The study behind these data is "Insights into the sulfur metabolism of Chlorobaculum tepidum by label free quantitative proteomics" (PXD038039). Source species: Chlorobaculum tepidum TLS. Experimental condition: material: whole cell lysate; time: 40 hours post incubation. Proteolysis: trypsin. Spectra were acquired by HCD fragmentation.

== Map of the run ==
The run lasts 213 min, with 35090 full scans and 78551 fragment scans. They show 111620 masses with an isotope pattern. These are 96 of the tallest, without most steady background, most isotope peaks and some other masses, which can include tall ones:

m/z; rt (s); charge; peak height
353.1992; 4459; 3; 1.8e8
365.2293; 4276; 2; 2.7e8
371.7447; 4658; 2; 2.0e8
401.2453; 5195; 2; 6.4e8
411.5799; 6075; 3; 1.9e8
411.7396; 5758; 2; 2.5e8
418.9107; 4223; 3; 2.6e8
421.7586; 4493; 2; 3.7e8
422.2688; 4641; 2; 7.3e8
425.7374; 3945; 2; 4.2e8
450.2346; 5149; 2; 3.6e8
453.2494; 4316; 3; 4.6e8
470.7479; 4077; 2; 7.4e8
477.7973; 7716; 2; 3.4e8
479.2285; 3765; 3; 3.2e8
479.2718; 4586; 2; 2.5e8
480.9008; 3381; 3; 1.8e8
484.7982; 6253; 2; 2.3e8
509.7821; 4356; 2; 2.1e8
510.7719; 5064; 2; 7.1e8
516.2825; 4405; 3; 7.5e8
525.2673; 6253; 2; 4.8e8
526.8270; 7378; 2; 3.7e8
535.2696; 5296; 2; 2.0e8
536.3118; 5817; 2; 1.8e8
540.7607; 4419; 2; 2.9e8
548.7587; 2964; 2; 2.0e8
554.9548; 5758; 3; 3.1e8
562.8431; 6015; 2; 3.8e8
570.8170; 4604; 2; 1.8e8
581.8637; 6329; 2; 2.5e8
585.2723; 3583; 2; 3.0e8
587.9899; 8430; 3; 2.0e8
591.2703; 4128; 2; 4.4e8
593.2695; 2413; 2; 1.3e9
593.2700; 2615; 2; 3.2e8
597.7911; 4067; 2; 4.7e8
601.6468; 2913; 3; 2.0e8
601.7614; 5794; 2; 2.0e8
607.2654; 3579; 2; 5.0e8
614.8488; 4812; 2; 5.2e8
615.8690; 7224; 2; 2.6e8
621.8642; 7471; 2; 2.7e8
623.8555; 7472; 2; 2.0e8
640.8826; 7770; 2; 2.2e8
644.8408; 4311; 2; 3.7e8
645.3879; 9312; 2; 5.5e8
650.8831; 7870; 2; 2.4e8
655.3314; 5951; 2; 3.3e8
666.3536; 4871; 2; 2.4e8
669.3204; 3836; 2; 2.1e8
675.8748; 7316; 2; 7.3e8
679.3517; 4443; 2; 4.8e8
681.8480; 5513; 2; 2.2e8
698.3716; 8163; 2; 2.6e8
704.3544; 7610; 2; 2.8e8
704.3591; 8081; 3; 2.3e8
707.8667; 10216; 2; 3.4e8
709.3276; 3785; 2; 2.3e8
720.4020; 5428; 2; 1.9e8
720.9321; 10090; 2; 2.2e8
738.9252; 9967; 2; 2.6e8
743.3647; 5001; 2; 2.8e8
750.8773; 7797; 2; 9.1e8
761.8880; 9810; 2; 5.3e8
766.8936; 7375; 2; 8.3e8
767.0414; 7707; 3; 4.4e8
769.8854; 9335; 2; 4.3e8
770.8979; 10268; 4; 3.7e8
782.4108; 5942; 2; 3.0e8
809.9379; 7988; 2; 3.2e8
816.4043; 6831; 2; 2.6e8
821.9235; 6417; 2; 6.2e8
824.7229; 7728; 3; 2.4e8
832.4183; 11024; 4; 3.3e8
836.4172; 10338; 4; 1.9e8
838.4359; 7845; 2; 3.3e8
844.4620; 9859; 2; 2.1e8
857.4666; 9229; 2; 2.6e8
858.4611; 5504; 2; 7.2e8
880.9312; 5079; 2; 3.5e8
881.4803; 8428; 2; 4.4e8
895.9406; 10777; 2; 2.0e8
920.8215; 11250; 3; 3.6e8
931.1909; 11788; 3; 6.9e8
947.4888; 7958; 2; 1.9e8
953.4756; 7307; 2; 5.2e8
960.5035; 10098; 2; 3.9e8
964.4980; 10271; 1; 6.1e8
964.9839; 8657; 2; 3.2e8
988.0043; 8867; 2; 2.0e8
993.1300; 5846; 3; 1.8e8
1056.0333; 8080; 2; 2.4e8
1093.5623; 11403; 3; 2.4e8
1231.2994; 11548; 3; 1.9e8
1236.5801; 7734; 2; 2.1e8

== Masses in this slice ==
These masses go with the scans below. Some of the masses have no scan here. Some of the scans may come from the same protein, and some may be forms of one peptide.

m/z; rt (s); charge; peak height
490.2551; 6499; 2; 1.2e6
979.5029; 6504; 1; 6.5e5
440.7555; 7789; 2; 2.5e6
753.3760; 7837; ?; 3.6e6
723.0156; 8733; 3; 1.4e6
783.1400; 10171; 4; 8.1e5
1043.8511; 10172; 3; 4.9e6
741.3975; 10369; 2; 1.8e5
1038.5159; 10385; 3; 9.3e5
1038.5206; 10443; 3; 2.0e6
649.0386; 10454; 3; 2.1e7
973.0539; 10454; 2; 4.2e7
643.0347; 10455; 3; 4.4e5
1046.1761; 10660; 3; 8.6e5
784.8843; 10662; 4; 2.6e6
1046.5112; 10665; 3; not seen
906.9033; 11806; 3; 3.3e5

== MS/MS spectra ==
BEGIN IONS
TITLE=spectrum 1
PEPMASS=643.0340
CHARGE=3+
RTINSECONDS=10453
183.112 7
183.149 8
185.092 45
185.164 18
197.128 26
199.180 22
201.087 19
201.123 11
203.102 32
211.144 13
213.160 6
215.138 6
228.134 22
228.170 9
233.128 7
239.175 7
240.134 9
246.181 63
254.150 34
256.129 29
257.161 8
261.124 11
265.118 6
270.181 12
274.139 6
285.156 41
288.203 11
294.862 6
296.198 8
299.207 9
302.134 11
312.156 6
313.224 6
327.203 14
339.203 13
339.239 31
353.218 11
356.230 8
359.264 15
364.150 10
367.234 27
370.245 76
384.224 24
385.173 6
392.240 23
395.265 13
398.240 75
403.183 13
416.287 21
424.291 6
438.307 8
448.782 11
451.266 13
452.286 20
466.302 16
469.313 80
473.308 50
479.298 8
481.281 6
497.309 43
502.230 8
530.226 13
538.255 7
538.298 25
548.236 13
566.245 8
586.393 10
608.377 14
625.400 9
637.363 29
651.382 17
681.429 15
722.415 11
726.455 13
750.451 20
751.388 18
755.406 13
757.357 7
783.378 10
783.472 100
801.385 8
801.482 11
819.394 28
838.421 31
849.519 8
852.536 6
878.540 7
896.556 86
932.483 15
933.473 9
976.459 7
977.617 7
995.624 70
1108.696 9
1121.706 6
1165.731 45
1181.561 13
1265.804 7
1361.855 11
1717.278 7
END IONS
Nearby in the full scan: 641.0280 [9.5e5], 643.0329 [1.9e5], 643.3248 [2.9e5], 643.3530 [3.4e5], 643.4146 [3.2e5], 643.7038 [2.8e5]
Peak assignments: 246.181 = y2, 359.264 = y3, 416.287 = y4, 473.308 = y5, 586.393 = y6, 726.455 = y8, 783.472 = y9, 392.240 = y9²⁺, 896.556 = y10, 448.782 = y10²⁺, 995.624 = y11, 1165.731 = y13, 1361.855 = y15, 681.429 = y15²⁺, 203.102 = b2, 274.139 = b3, 403.183 = b4, 566.245 = b5, 819.394 = b8, 228.170 = y2-H2O, 878.540 = y10-H2O, 977.617 = y11-H2O, 185.092 = b2-H2O, 256.129 = b3-H2O, 385.173 = b4-H2O, 548.236 = b5-H2O, 801.385 = b8-H2O, 538.255 = a5, 637.363 = precursor-NH3³⁺, 185.164 = int. IV-CO, 197.128 = int. PV, 201.087 = int. AE, 213.160 = int. IV, 228.134 = int. GLG, 233.128 = int. YP-CO, 254.150 = int. PVG, 261.124 = int. YP, 270.181 = int. VGI, 285.156 = int. GLGG, 302.134 = int. TAE, 327.203 = int. GGLV, 353.218 = int. VLGT[-18.0106], 364.150 = int. AEY, 367.234 = int. PVGI, 466.302 = int. PVGIV
Possible sequences:
1. TTAEYPVGIVLGT[-18.0106]GLGGLVK | 0.70

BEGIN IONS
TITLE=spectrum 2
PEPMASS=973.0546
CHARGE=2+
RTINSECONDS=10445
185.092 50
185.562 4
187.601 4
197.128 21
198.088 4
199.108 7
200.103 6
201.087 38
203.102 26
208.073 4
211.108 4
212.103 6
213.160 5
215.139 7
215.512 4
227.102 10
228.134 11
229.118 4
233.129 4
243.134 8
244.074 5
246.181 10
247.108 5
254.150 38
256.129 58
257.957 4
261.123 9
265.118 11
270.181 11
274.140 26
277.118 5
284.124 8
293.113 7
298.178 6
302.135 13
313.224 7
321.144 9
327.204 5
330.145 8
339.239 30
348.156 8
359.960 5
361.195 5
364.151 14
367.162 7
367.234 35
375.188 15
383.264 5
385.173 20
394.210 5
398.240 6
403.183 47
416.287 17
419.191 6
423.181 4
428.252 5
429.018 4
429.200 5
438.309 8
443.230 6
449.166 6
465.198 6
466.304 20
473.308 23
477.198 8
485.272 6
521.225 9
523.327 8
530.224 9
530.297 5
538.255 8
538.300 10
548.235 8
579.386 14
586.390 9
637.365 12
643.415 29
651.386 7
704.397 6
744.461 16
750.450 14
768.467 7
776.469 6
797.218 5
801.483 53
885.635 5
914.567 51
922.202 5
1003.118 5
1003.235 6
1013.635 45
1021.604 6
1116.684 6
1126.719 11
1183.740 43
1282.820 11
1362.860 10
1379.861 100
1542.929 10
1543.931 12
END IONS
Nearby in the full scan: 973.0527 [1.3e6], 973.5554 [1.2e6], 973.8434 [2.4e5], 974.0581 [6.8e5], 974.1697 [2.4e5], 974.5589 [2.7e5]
Peak assignments: 246.181 = y2, 416.287 = y4, 473.308 = y5, 586.390 = y6, 643.415 = y7, 744.461 = y8, 801.483 = y9, 914.567 = y10, 1013.635 = y11, 1126.719 = y12, 1183.740 = y13, 1282.820 = y14, 1379.861 = y15, 1542.929 = y16, 203.102 = b2, 274.140 = b3, 403.183 = b4, 185.092 = b2-H2O, 256.129 = b3-H2O, 385.173 = b4-H2O, 548.235 = b5-H2O, 375.188 = a4, 197.128 = int. PV, 201.087 = int. AE, 213.160 = int. IV, 228.134 = int. GLG, 233.129 = int. YP-CO, 254.150 = int. PVG, 261.123 = int. YP, 265.118 = int. EY-CO, 270.181 = int. VGI, 284.124 = int. TAE-H2O, 293.113 = int. EY, 302.135 = int. TAE, 327.204 = int. GGLV, 364.151 = int. AEY, 367.234 = int. PVGI, 383.264 = int. GIVL, 465.198 = int. TAEY, 466.304 = int. PVGIV, 579.386 = int. PVGIVL, 1543.931 = y16+i
Possible sequences:
1. TTAEYPVGIVLGTGLGGLVK | 0.99

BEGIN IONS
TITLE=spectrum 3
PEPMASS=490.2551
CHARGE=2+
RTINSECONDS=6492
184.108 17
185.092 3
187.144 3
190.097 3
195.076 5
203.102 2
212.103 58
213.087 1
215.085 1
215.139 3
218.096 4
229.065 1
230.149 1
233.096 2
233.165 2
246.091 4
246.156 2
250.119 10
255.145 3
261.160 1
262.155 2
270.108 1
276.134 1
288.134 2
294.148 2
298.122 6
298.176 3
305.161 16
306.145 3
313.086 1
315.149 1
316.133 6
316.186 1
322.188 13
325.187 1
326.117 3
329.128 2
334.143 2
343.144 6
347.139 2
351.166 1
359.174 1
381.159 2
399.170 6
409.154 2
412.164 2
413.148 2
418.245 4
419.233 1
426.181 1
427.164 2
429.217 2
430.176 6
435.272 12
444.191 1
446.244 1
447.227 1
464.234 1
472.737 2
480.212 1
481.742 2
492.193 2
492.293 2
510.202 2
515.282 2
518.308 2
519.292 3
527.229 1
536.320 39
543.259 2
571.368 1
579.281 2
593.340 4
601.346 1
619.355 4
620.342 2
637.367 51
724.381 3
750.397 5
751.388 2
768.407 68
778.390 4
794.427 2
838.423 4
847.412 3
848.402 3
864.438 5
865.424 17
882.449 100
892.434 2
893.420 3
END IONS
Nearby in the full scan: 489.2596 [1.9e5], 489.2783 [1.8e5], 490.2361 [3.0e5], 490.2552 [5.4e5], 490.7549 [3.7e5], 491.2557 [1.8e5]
Peak assignments: 322.188 = y2, 435.272 = y3, 536.320 = y4, 637.367 = y5, 768.407 = y6, 882.449 = y7, 212.103 = b2, 343.144 = b3, 444.191 = b4, 305.161 = y2-NH3, 418.245 = y3-NH3, 518.308 = y4-H2O, 519.292 = y4-NH3, 619.355 = y5-H2O, 620.342 = y5-NH3, 750.397 = y6-H2O, 864.438 = y7-H2O, 865.424 = y7-NH3, 195.076 = b2-NH3, 326.117 = b3-NH3, 426.181 = b4-H2O, 427.164 = b4-NH3, 527.229 = b5-H2O, 184.108 = a2, 315.149 = a3, 481.742 = precursor-NH3²⁺, 185.092 = int. TT-H2O, 187.144 = int. TI-CO, 203.102 = int. TT, 215.085 = int. MT-H2O, 215.139 = int. TI, 218.096 = int. NM-CO, 233.096 = int. MT, 233.165 = int. IF-CO, 246.091 = int. NM, 261.160 = int. IF, 298.176 = int. TTI-H2O, 316.133 = int. MTT-H2O, 316.186 = int. TTI, 329.128 = int. NMT-H2O, 334.143 = int. MTT, 347.139 = int. NMT, 447.227 = int. MTTI
Possible sequences:
1. PNMTTIFR | 0.99

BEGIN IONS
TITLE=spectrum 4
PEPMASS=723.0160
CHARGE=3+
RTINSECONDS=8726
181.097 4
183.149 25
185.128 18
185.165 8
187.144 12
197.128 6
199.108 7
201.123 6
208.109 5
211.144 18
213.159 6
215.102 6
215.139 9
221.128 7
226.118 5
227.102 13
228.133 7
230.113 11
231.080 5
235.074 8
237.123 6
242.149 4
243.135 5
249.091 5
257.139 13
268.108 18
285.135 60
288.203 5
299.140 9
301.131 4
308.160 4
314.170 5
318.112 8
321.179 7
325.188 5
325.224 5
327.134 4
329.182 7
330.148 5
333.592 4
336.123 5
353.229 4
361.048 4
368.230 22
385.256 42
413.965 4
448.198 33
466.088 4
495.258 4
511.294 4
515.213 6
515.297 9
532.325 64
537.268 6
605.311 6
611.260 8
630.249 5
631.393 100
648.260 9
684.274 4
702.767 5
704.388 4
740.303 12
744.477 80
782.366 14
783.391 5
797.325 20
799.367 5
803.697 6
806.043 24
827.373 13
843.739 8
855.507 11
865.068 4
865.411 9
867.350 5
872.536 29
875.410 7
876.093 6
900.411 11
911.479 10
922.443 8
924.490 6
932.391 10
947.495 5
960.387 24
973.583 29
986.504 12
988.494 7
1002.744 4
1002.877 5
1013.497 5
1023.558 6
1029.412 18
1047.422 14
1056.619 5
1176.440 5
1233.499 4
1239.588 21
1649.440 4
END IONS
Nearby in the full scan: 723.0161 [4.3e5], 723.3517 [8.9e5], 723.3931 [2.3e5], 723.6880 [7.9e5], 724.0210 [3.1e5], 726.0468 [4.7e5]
Peak assignments: 288.203 = y2, 385.256 = y3, 532.325 = y4, 631.393 = y5, 744.477 = y6, 872.536 = y7, 973.583 = y8, 285.135 = b2, 448.198 = b3, 611.260 = b4, 740.303 = b5, 797.325 = b6, 960.387 = b7, 1047.422 = b8, 648.260 = b10²⁺, 368.230 = y3-NH3, 515.297 = y4-NH3, 855.507 = y7-NH3, 1056.619 = y9-CH4SO, 1029.412 = b8-H2O, 515.213 = b8-H2O²⁺, 1176.440 = b9-H2O, 257.139 = a2, 932.391 = a7, 183.149 = int. PI-CO, 185.165 = int. IV-CO, 211.144 = int. PI, 213.159 = int. IV, 230.113 = int. TQ, 231.080 = int. M[+15.9949]T-H2O, 235.074 = int. SM[+15.9949], 242.149 = int. QI, 249.091 = int. M[+15.9949]T, 299.140 = int. YY-CO, 301.131 = int. HY, 318.112 = int. SM[+15.9949]T-H2O, 327.134 = int. YY, 336.123 = int. SM[+15.9949]T
Possible sequences:
1. FHYYEGYSM[+15.9949]TQIVFPIR | 0.99
Looks chimeric with: QPVPMTFKPEITFDDFQK (3+, m/z 723.36): 226.118 = b2, 325.188 = b3, 537.268 = y4, 799.367 = y6, 900.411 = y7, 1013.497 = y8, 1239.588 = y10

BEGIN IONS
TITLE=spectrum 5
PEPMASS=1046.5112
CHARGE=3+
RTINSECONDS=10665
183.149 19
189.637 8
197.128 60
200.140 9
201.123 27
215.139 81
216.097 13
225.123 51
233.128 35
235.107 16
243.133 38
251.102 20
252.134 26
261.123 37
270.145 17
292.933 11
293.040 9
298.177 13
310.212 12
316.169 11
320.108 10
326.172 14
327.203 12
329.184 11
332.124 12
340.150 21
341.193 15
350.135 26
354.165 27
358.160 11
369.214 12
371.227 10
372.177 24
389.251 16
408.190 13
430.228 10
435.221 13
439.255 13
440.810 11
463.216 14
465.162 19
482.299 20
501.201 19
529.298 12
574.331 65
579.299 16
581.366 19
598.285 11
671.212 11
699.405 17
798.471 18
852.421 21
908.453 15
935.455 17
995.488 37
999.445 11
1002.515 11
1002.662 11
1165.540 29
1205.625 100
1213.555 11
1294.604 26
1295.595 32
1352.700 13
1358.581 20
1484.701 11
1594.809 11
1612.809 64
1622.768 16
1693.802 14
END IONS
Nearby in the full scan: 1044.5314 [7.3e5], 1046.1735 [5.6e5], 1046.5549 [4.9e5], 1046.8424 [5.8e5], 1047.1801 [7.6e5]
Peak assignments: 341.193 = y3, 579.299 = y5, 908.453 = y8, 995.488 = y9, 1205.625 = y11, 1352.700 = y12, 1612.809 = y14, 243.133 = b2, 372.177 = b3, 1594.809 = y14-H2O, 225.123 = b2-H2O, 354.165 = b3-H2O, 215.139 = a2, 298.177 = int. PIS, 326.172 = int. DIP, 332.124 = int. DFS-H2O, 340.150 = int. EID-H2O, 350.135 = int. DFS, 358.160 = int. EID, 408.190 = int. PYF, 463.216 = int. IDFS, 465.162 = int. DYAD
Possible sequences:
1. EIEIDFSLDYADIPYFPISTVETHHGK with an M+1 precursor | 0.90

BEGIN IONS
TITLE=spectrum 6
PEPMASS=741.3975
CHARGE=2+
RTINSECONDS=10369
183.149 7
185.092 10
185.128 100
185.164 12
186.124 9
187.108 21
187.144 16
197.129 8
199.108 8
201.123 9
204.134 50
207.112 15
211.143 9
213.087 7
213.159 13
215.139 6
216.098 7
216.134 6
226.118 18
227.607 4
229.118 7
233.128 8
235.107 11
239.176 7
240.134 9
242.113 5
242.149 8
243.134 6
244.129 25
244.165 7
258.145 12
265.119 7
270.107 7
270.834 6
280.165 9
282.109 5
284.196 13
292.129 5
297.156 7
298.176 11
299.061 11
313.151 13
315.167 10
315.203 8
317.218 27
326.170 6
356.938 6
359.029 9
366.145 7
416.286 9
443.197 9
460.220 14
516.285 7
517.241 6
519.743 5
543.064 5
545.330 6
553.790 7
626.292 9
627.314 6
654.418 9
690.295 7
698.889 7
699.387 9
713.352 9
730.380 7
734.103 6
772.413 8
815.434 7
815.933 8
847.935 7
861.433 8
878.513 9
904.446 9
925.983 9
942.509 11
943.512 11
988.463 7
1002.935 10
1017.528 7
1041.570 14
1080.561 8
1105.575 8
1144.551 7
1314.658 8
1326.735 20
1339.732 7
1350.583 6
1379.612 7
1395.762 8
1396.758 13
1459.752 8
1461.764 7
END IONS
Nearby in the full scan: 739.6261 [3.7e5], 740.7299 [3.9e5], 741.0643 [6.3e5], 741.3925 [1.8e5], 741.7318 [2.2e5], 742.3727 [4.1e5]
Peak assignments: -
Possible sequences: unknown
Some peaks fit a peptide that may have been co-isolated: IAVSGVSFGPSLYHM[+15.9949]LEVLGK (3+, m/z 740.73): 185.128 = b2, 204.134 = y2, 284.196 = b3, 317.218 = y3, 416.286 = y4, 545.330 = y5, 942.509 = y8, 1105.575 = y9, 1459.752 = y13

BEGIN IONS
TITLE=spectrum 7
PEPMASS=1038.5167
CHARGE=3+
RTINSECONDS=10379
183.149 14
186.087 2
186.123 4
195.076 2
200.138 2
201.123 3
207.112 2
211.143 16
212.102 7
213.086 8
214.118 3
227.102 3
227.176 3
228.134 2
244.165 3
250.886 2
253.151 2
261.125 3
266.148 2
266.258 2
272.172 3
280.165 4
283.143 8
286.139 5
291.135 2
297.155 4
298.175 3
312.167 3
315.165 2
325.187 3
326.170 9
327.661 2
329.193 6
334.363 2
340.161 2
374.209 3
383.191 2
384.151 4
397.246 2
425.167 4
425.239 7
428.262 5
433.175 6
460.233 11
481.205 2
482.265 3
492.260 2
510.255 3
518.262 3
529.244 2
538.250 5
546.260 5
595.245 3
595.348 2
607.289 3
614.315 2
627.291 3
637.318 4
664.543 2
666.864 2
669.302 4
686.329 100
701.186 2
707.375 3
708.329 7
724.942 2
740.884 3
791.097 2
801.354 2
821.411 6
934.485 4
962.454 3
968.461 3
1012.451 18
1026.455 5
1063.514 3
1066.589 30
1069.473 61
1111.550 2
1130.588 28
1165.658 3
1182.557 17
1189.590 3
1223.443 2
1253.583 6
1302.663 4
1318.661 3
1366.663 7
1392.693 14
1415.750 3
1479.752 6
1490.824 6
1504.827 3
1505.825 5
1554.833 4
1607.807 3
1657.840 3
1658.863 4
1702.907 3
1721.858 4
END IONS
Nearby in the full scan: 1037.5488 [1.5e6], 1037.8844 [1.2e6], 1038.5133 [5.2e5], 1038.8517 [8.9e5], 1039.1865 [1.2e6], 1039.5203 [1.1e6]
Peak assignments: 272.172 = y2, 329.193 = y3, 460.233 = y4, 686.329 = y6, 801.354 = y7, 1012.451 = y9, 1069.473 = y10, 1182.557 = y11, 1392.693 = y13, 286.139 = b3, 433.175 = b4, 546.260 = b5, 1026.455 = b9, 1253.583 = b11, 627.291 = b11²⁺, 1366.663 = b12, 1479.752 = b13, 1607.807 = b15, 1721.858 = b16, 312.167 = y3-NH3, 669.302 = y6-NH3, 595.348 = b6-CH4SO, 962.454 = b9-CH4SO, 1189.590 = b11-CH4SO, 1302.663 = b12-CH4SO, 1415.750 = b13-CH4SO, 1318.661 = b25-H2O²⁺, 518.262 = a5, 183.149 = int. PL-CO, 186.087 = int. AN, 200.138 = int. IN-CO, 211.143 = int. PL, 212.102 = int. NP, 213.086 = int. DP, 227.102 = int. PE, 227.176 = int. LI, 228.134 = int. IN, 261.125 = int. IM[+15.9949], 325.187 = int. NPL, 340.161 = int. GANP, 374.209 = int. IM[+15.9949]L, 384.151 = int. GPND, 481.205 = int. IDDH
Possible sequences:
1. GDIM[+15.9949]LIDDHINLLGANPLIGPNDPEMGPR | 0.99

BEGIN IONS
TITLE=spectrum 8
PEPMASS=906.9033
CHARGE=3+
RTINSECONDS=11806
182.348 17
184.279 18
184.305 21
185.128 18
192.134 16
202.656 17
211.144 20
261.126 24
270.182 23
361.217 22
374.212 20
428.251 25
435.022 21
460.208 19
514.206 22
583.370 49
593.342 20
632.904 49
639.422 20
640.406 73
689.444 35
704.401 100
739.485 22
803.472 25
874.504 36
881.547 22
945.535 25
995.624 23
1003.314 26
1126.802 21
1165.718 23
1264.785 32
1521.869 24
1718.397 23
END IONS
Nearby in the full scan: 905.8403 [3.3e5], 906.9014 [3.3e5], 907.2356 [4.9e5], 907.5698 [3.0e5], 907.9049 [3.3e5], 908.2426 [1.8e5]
Peak assignments: 704.401 = y6, 803.472 = y7, 874.504 = y8, 945.535 = y9, 428.251 = b4, 995.624 = b9, 1165.718 = b11, 583.370 = b11²⁺, 1264.785 = b12, 632.904 = b12²⁺, 689.444 = b13²⁺, 640.406 = y6-CH4SO, 881.547 = y9-CH4SO, 185.128 = int. IA, 211.144 = int. PL, 261.126 = int. LM[+15.9949], 270.182 = int. LGV
Possible sequences:
1. SNLLVKNLLLGVLVIALAAVPLM[+15.9949]SLK | 0.90

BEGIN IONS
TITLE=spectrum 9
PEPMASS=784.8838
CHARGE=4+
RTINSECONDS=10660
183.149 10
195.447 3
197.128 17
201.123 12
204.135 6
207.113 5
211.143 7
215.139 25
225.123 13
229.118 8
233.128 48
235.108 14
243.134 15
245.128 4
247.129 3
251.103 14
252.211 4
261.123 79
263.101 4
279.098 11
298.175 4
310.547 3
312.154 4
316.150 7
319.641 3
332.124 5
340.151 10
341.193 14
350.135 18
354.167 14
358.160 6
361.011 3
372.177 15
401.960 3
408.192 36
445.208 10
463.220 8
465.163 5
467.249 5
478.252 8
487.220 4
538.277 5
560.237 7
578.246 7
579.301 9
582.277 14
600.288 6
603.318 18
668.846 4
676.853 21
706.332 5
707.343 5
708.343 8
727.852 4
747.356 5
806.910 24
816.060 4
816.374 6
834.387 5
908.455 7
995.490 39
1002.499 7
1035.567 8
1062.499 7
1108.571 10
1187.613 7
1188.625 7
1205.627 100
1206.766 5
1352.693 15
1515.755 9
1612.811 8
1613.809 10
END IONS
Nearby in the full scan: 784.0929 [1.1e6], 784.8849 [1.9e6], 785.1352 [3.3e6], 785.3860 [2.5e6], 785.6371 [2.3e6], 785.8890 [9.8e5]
Peak assignments: 204.135 = y2, 341.193 = y3, 478.252 = y4, 579.301 = y5, 708.343 = y6, 908.455 = y8, 995.490 = y9, 1108.571 = y10, 1205.627 = y11, 603.318 = y11²⁺, 1352.693 = y12, 676.853 = y12²⁺, 1515.755 = y13, 1612.811 = y14, 806.910 = y14²⁺, 538.277 = y14³⁺, 243.134 = b2, 372.177 = b3, 600.288 = b5, 747.356 = b6, 834.387 = b7, 1062.499 = b9, 1187.613 = y11-H2O, 225.123 = b2-H2O, 354.167 = b3-H2O, 467.249 = b4-H2O, 582.277 = b5-H2O, 816.374 = b7-H2O, 215.139 = a2, 183.149 = int. IP-CO, 201.123 = int. SL, 207.113 = int. FS-CO, 211.143 = int. IP, 229.118 = int. ID, 233.128 = int. PY-CO, 235.108 = int. FS, 245.128 = int. FP, 251.103 = int. DY-CO, 261.123 = int. PY, 263.101 = int. DF, 279.098 = int. DY, 298.175 = int. PIS, 316.150 = int. SLD, 332.124 = int. DFS-H2O, 340.151 = int. EID-H2O, 350.135 = int. DFS, 358.160 = int. EID, 408.192 = int. PYF, 463.220 = int. IDFS, 465.163 = int. DYAD, 1188.625 = y11-H2O+i, 1613.809 = y14+i
Possible sequences:
1. EIEIDFSLDYADIPYFPISTVETHHGK | 0.99

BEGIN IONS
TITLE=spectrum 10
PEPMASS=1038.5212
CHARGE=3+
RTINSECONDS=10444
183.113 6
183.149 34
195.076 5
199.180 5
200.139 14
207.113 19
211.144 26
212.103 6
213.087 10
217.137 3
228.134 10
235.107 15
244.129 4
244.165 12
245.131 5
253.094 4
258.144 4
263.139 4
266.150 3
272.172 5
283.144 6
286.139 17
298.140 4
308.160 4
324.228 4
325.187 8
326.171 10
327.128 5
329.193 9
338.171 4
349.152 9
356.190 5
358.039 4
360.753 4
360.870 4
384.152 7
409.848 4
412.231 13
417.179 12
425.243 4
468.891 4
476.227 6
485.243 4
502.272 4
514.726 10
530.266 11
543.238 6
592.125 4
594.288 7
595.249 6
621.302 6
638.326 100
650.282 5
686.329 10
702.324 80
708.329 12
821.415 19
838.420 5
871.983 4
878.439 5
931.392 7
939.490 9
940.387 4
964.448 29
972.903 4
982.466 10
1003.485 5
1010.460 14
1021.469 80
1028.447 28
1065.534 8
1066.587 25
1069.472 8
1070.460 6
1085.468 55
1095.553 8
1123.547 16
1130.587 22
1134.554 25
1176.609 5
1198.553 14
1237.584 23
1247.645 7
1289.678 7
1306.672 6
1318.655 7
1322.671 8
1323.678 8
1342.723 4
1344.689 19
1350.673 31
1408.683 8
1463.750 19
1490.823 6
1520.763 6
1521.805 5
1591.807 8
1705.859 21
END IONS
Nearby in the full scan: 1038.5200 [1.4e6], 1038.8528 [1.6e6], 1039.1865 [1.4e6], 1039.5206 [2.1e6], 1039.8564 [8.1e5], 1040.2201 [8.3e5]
Same precursor as scan 7. A modification may sit on another residue here, which would move the fragments between the two sites. Recurring here: that scan's b3, y2 and y3.
Peak assignments: 272.172 = y2, 329.193 = y3, 476.227 = y4, 702.324 = y6, 931.392 = y8, 1028.447 = y9, 514.726 = y9²⁺, 1085.468 = y10, 543.238 = y10²⁺, 1198.553 = y11, 1408.683 = y13, 286.139 = b3, 417.179 = b4, 530.266 = b5, 1010.460 = b9, 1123.547 = b10, 1237.584 = b11, 1350.673 = b12, 1463.750 = b13, 1520.763 = b14, 1591.807 = b15, 1705.859 = b16, 412.231 = y4-CH4SO, 638.326 = y6-CH4SO, 964.448 = y9-CH4SO, 1021.469 = y10-CH4SO, 1134.554 = y11-CH4SO, 1247.645 = y12-CH4SO, 1344.689 = y13-CH4SO, 258.144 = a3, 502.272 = a5, 982.466 = a9, 1095.553 = a10, 1322.671 = a12, 324.228 = int. PLI, 325.187 = int. NPL, 327.128 = int. PND, 356.190 = int. LGAN, 384.152 = int. GPND, 1323.678 = a12+i
Possible sequences:
1. GDIMLIDDHINLLGANPLIGPNDPEM[+15.9949]GPR | 0.99

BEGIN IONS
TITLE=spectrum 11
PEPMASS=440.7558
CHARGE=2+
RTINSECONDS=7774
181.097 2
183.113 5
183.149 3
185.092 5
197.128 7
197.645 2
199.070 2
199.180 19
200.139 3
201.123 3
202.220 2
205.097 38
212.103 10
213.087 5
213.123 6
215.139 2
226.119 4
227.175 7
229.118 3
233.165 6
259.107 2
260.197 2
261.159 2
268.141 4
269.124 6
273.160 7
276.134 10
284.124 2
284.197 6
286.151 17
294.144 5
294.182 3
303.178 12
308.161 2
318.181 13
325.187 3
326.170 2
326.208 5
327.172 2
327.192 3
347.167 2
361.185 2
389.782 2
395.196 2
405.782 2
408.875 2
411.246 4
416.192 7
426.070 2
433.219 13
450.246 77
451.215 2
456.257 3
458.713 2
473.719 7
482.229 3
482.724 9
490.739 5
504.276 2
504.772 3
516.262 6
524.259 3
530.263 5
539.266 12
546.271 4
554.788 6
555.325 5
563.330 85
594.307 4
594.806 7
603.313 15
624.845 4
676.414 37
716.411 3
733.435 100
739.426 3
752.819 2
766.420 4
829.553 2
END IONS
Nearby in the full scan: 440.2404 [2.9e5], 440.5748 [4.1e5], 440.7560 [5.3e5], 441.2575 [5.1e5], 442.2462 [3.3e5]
Peak assignments: 303.178 = y2, 450.246 = y3, 563.330 = y4, 676.414 = y5, 733.435 = y6, 205.097 = b2, 318.181 = b3, 286.151 = y2-NH3, 433.219 = y3-NH3, 716.411 = y6-NH3, 199.180 = int. LL-CO, 227.175 = int. LL, 233.165 = int. LF-CO, 261.159 = int. LF, 276.134 = int. FQ, 284.197 = int. GLL
Possible sequences:
1. FGLLFQR | 0.99

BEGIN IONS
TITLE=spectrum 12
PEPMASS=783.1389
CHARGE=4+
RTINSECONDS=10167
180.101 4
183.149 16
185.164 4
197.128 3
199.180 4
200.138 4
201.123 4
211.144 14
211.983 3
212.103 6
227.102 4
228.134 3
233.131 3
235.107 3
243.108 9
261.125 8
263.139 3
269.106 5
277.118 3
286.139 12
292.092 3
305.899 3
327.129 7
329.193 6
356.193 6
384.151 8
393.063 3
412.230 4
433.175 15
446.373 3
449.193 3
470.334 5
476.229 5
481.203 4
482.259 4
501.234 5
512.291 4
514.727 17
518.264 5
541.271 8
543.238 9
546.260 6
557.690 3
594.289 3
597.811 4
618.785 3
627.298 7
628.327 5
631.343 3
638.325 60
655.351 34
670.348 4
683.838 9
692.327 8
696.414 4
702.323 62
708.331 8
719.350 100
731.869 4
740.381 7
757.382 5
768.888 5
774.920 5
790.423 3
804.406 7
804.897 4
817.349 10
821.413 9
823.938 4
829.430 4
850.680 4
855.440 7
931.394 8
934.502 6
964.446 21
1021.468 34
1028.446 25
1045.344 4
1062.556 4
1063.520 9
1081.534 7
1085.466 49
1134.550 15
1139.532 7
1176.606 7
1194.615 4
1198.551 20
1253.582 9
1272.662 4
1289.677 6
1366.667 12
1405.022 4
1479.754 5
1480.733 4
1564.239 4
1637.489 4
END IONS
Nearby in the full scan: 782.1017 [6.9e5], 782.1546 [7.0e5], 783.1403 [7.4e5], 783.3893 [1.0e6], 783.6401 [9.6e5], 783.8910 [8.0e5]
Against scan 10, the neutral mass is about 15.98 Da heavier. Shared peaks include scan 10's y4, y6, y8, y9, y9²⁺, y10, y10²⁺ and y11. Shifted by that mass: scan 10's b4 to 433.175, b5 to 546.260, b10 to 1139.532, b11 to 1253.582, b12 to 1366.667.
Peak assignments: 329.193 = y3, 476.229 = y4, 702.323 = y6, 817.349 = y7, 931.394 = y8, 1028.446 = y9, 514.727 = y9²⁺, 1085.466 = y10, 543.238 = y10²⁺, 1198.551 = y11, 286.139 = b3, 433.175 = b4, 546.260 = b5, 1139.532 = b10, 1253.582 = b11, 627.298 = b11²⁺, 1366.667 = b12, 683.838 = b12²⁺, 1479.754 = b13, 740.381 = b13²⁺, 768.888 = b14²⁺, 804.406 = b15²⁺, 412.230 = y4-CH4SO, 541.271 = y5-CH4SO, 638.325 = y6-CH4SO, 964.446 = y9-CH4SO, 1021.468 = y10-CH4SO, 1134.550 = y11-CH4SO, 482.259 = b5-CH4SO, 618.785 = b11-NH3²⁺, 731.869 = b13-NH3²⁺, 518.264 = a5, 243.108 = int. GAN, 327.129 = int. PND, 356.193 = int. LGAN, 384.151 = int. GPND, 481.203 = int. IDDH
Possible sequences:
1. GDIM[+15.9949]LIDDHINLLGANPLIGPNDPEM[+15.9949]GPR | 0.99

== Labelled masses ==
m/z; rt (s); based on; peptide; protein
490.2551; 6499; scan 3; PNMTTIFR; deoD
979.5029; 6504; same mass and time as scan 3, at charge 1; PNMTTIFR; deoD
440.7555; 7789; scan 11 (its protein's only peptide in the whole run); FGLLFQR; HemX protein, putative (H2VFK3) (rests on one peptide)
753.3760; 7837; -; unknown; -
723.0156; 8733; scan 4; FHYYEGYSM[+15.9949]TQIVFPIR; deoD
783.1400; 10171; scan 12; GDIM[+15.9949]LIDDHINLLGANPLIGPNDPEM[+15.9949]GPR; deoD
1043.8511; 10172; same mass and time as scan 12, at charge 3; GDIM[+15.9949]LIDDHINLLGANPLIGPNDPEM[+15.9949]GPR; deoD
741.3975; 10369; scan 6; unknown; -
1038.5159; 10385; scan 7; GDIM[+15.9949]LIDDHINLLGANPLIGPNDPEMGPR; deoD
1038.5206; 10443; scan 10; GDIMLIDDHINLLGANPLIGPNDPEM[+15.9949]GPR; deoD
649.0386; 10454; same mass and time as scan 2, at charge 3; TTAEYPVGIVLGTGLGGLVK; deoD
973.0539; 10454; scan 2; TTAEYPVGIVLGTGLGGLVK; deoD
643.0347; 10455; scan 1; TTAEYPVGIVLGT[-18.0106]GLGGLVK (uncertain); deoD, if the peptide is right
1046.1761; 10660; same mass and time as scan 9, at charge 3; EIEIDFSLDYADIPYFPISTVETHHGK; deoD
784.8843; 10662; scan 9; EIEIDFSLDYADIPYFPISTVETHHGK; deoD
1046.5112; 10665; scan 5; EIEIDFSLDYADIPYFPISTVETHHGK with an M+1 precursor; deoD
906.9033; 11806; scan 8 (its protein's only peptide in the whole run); SNLLVKNLLLGVLVIALAAVPLM[+15.9949]SLK; cbiN (rests on one peptide)

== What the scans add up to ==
- Scans 2, 3, 4, 5, 7, 9, 10 and 12: 5 peptides of Purine nucleoside phosphorylase (deoD, Q8KBH2). These scans cover residues 19-65, 83-99, 125-153 and 260-267 of its 273 residues. Scan 1 may belong here too.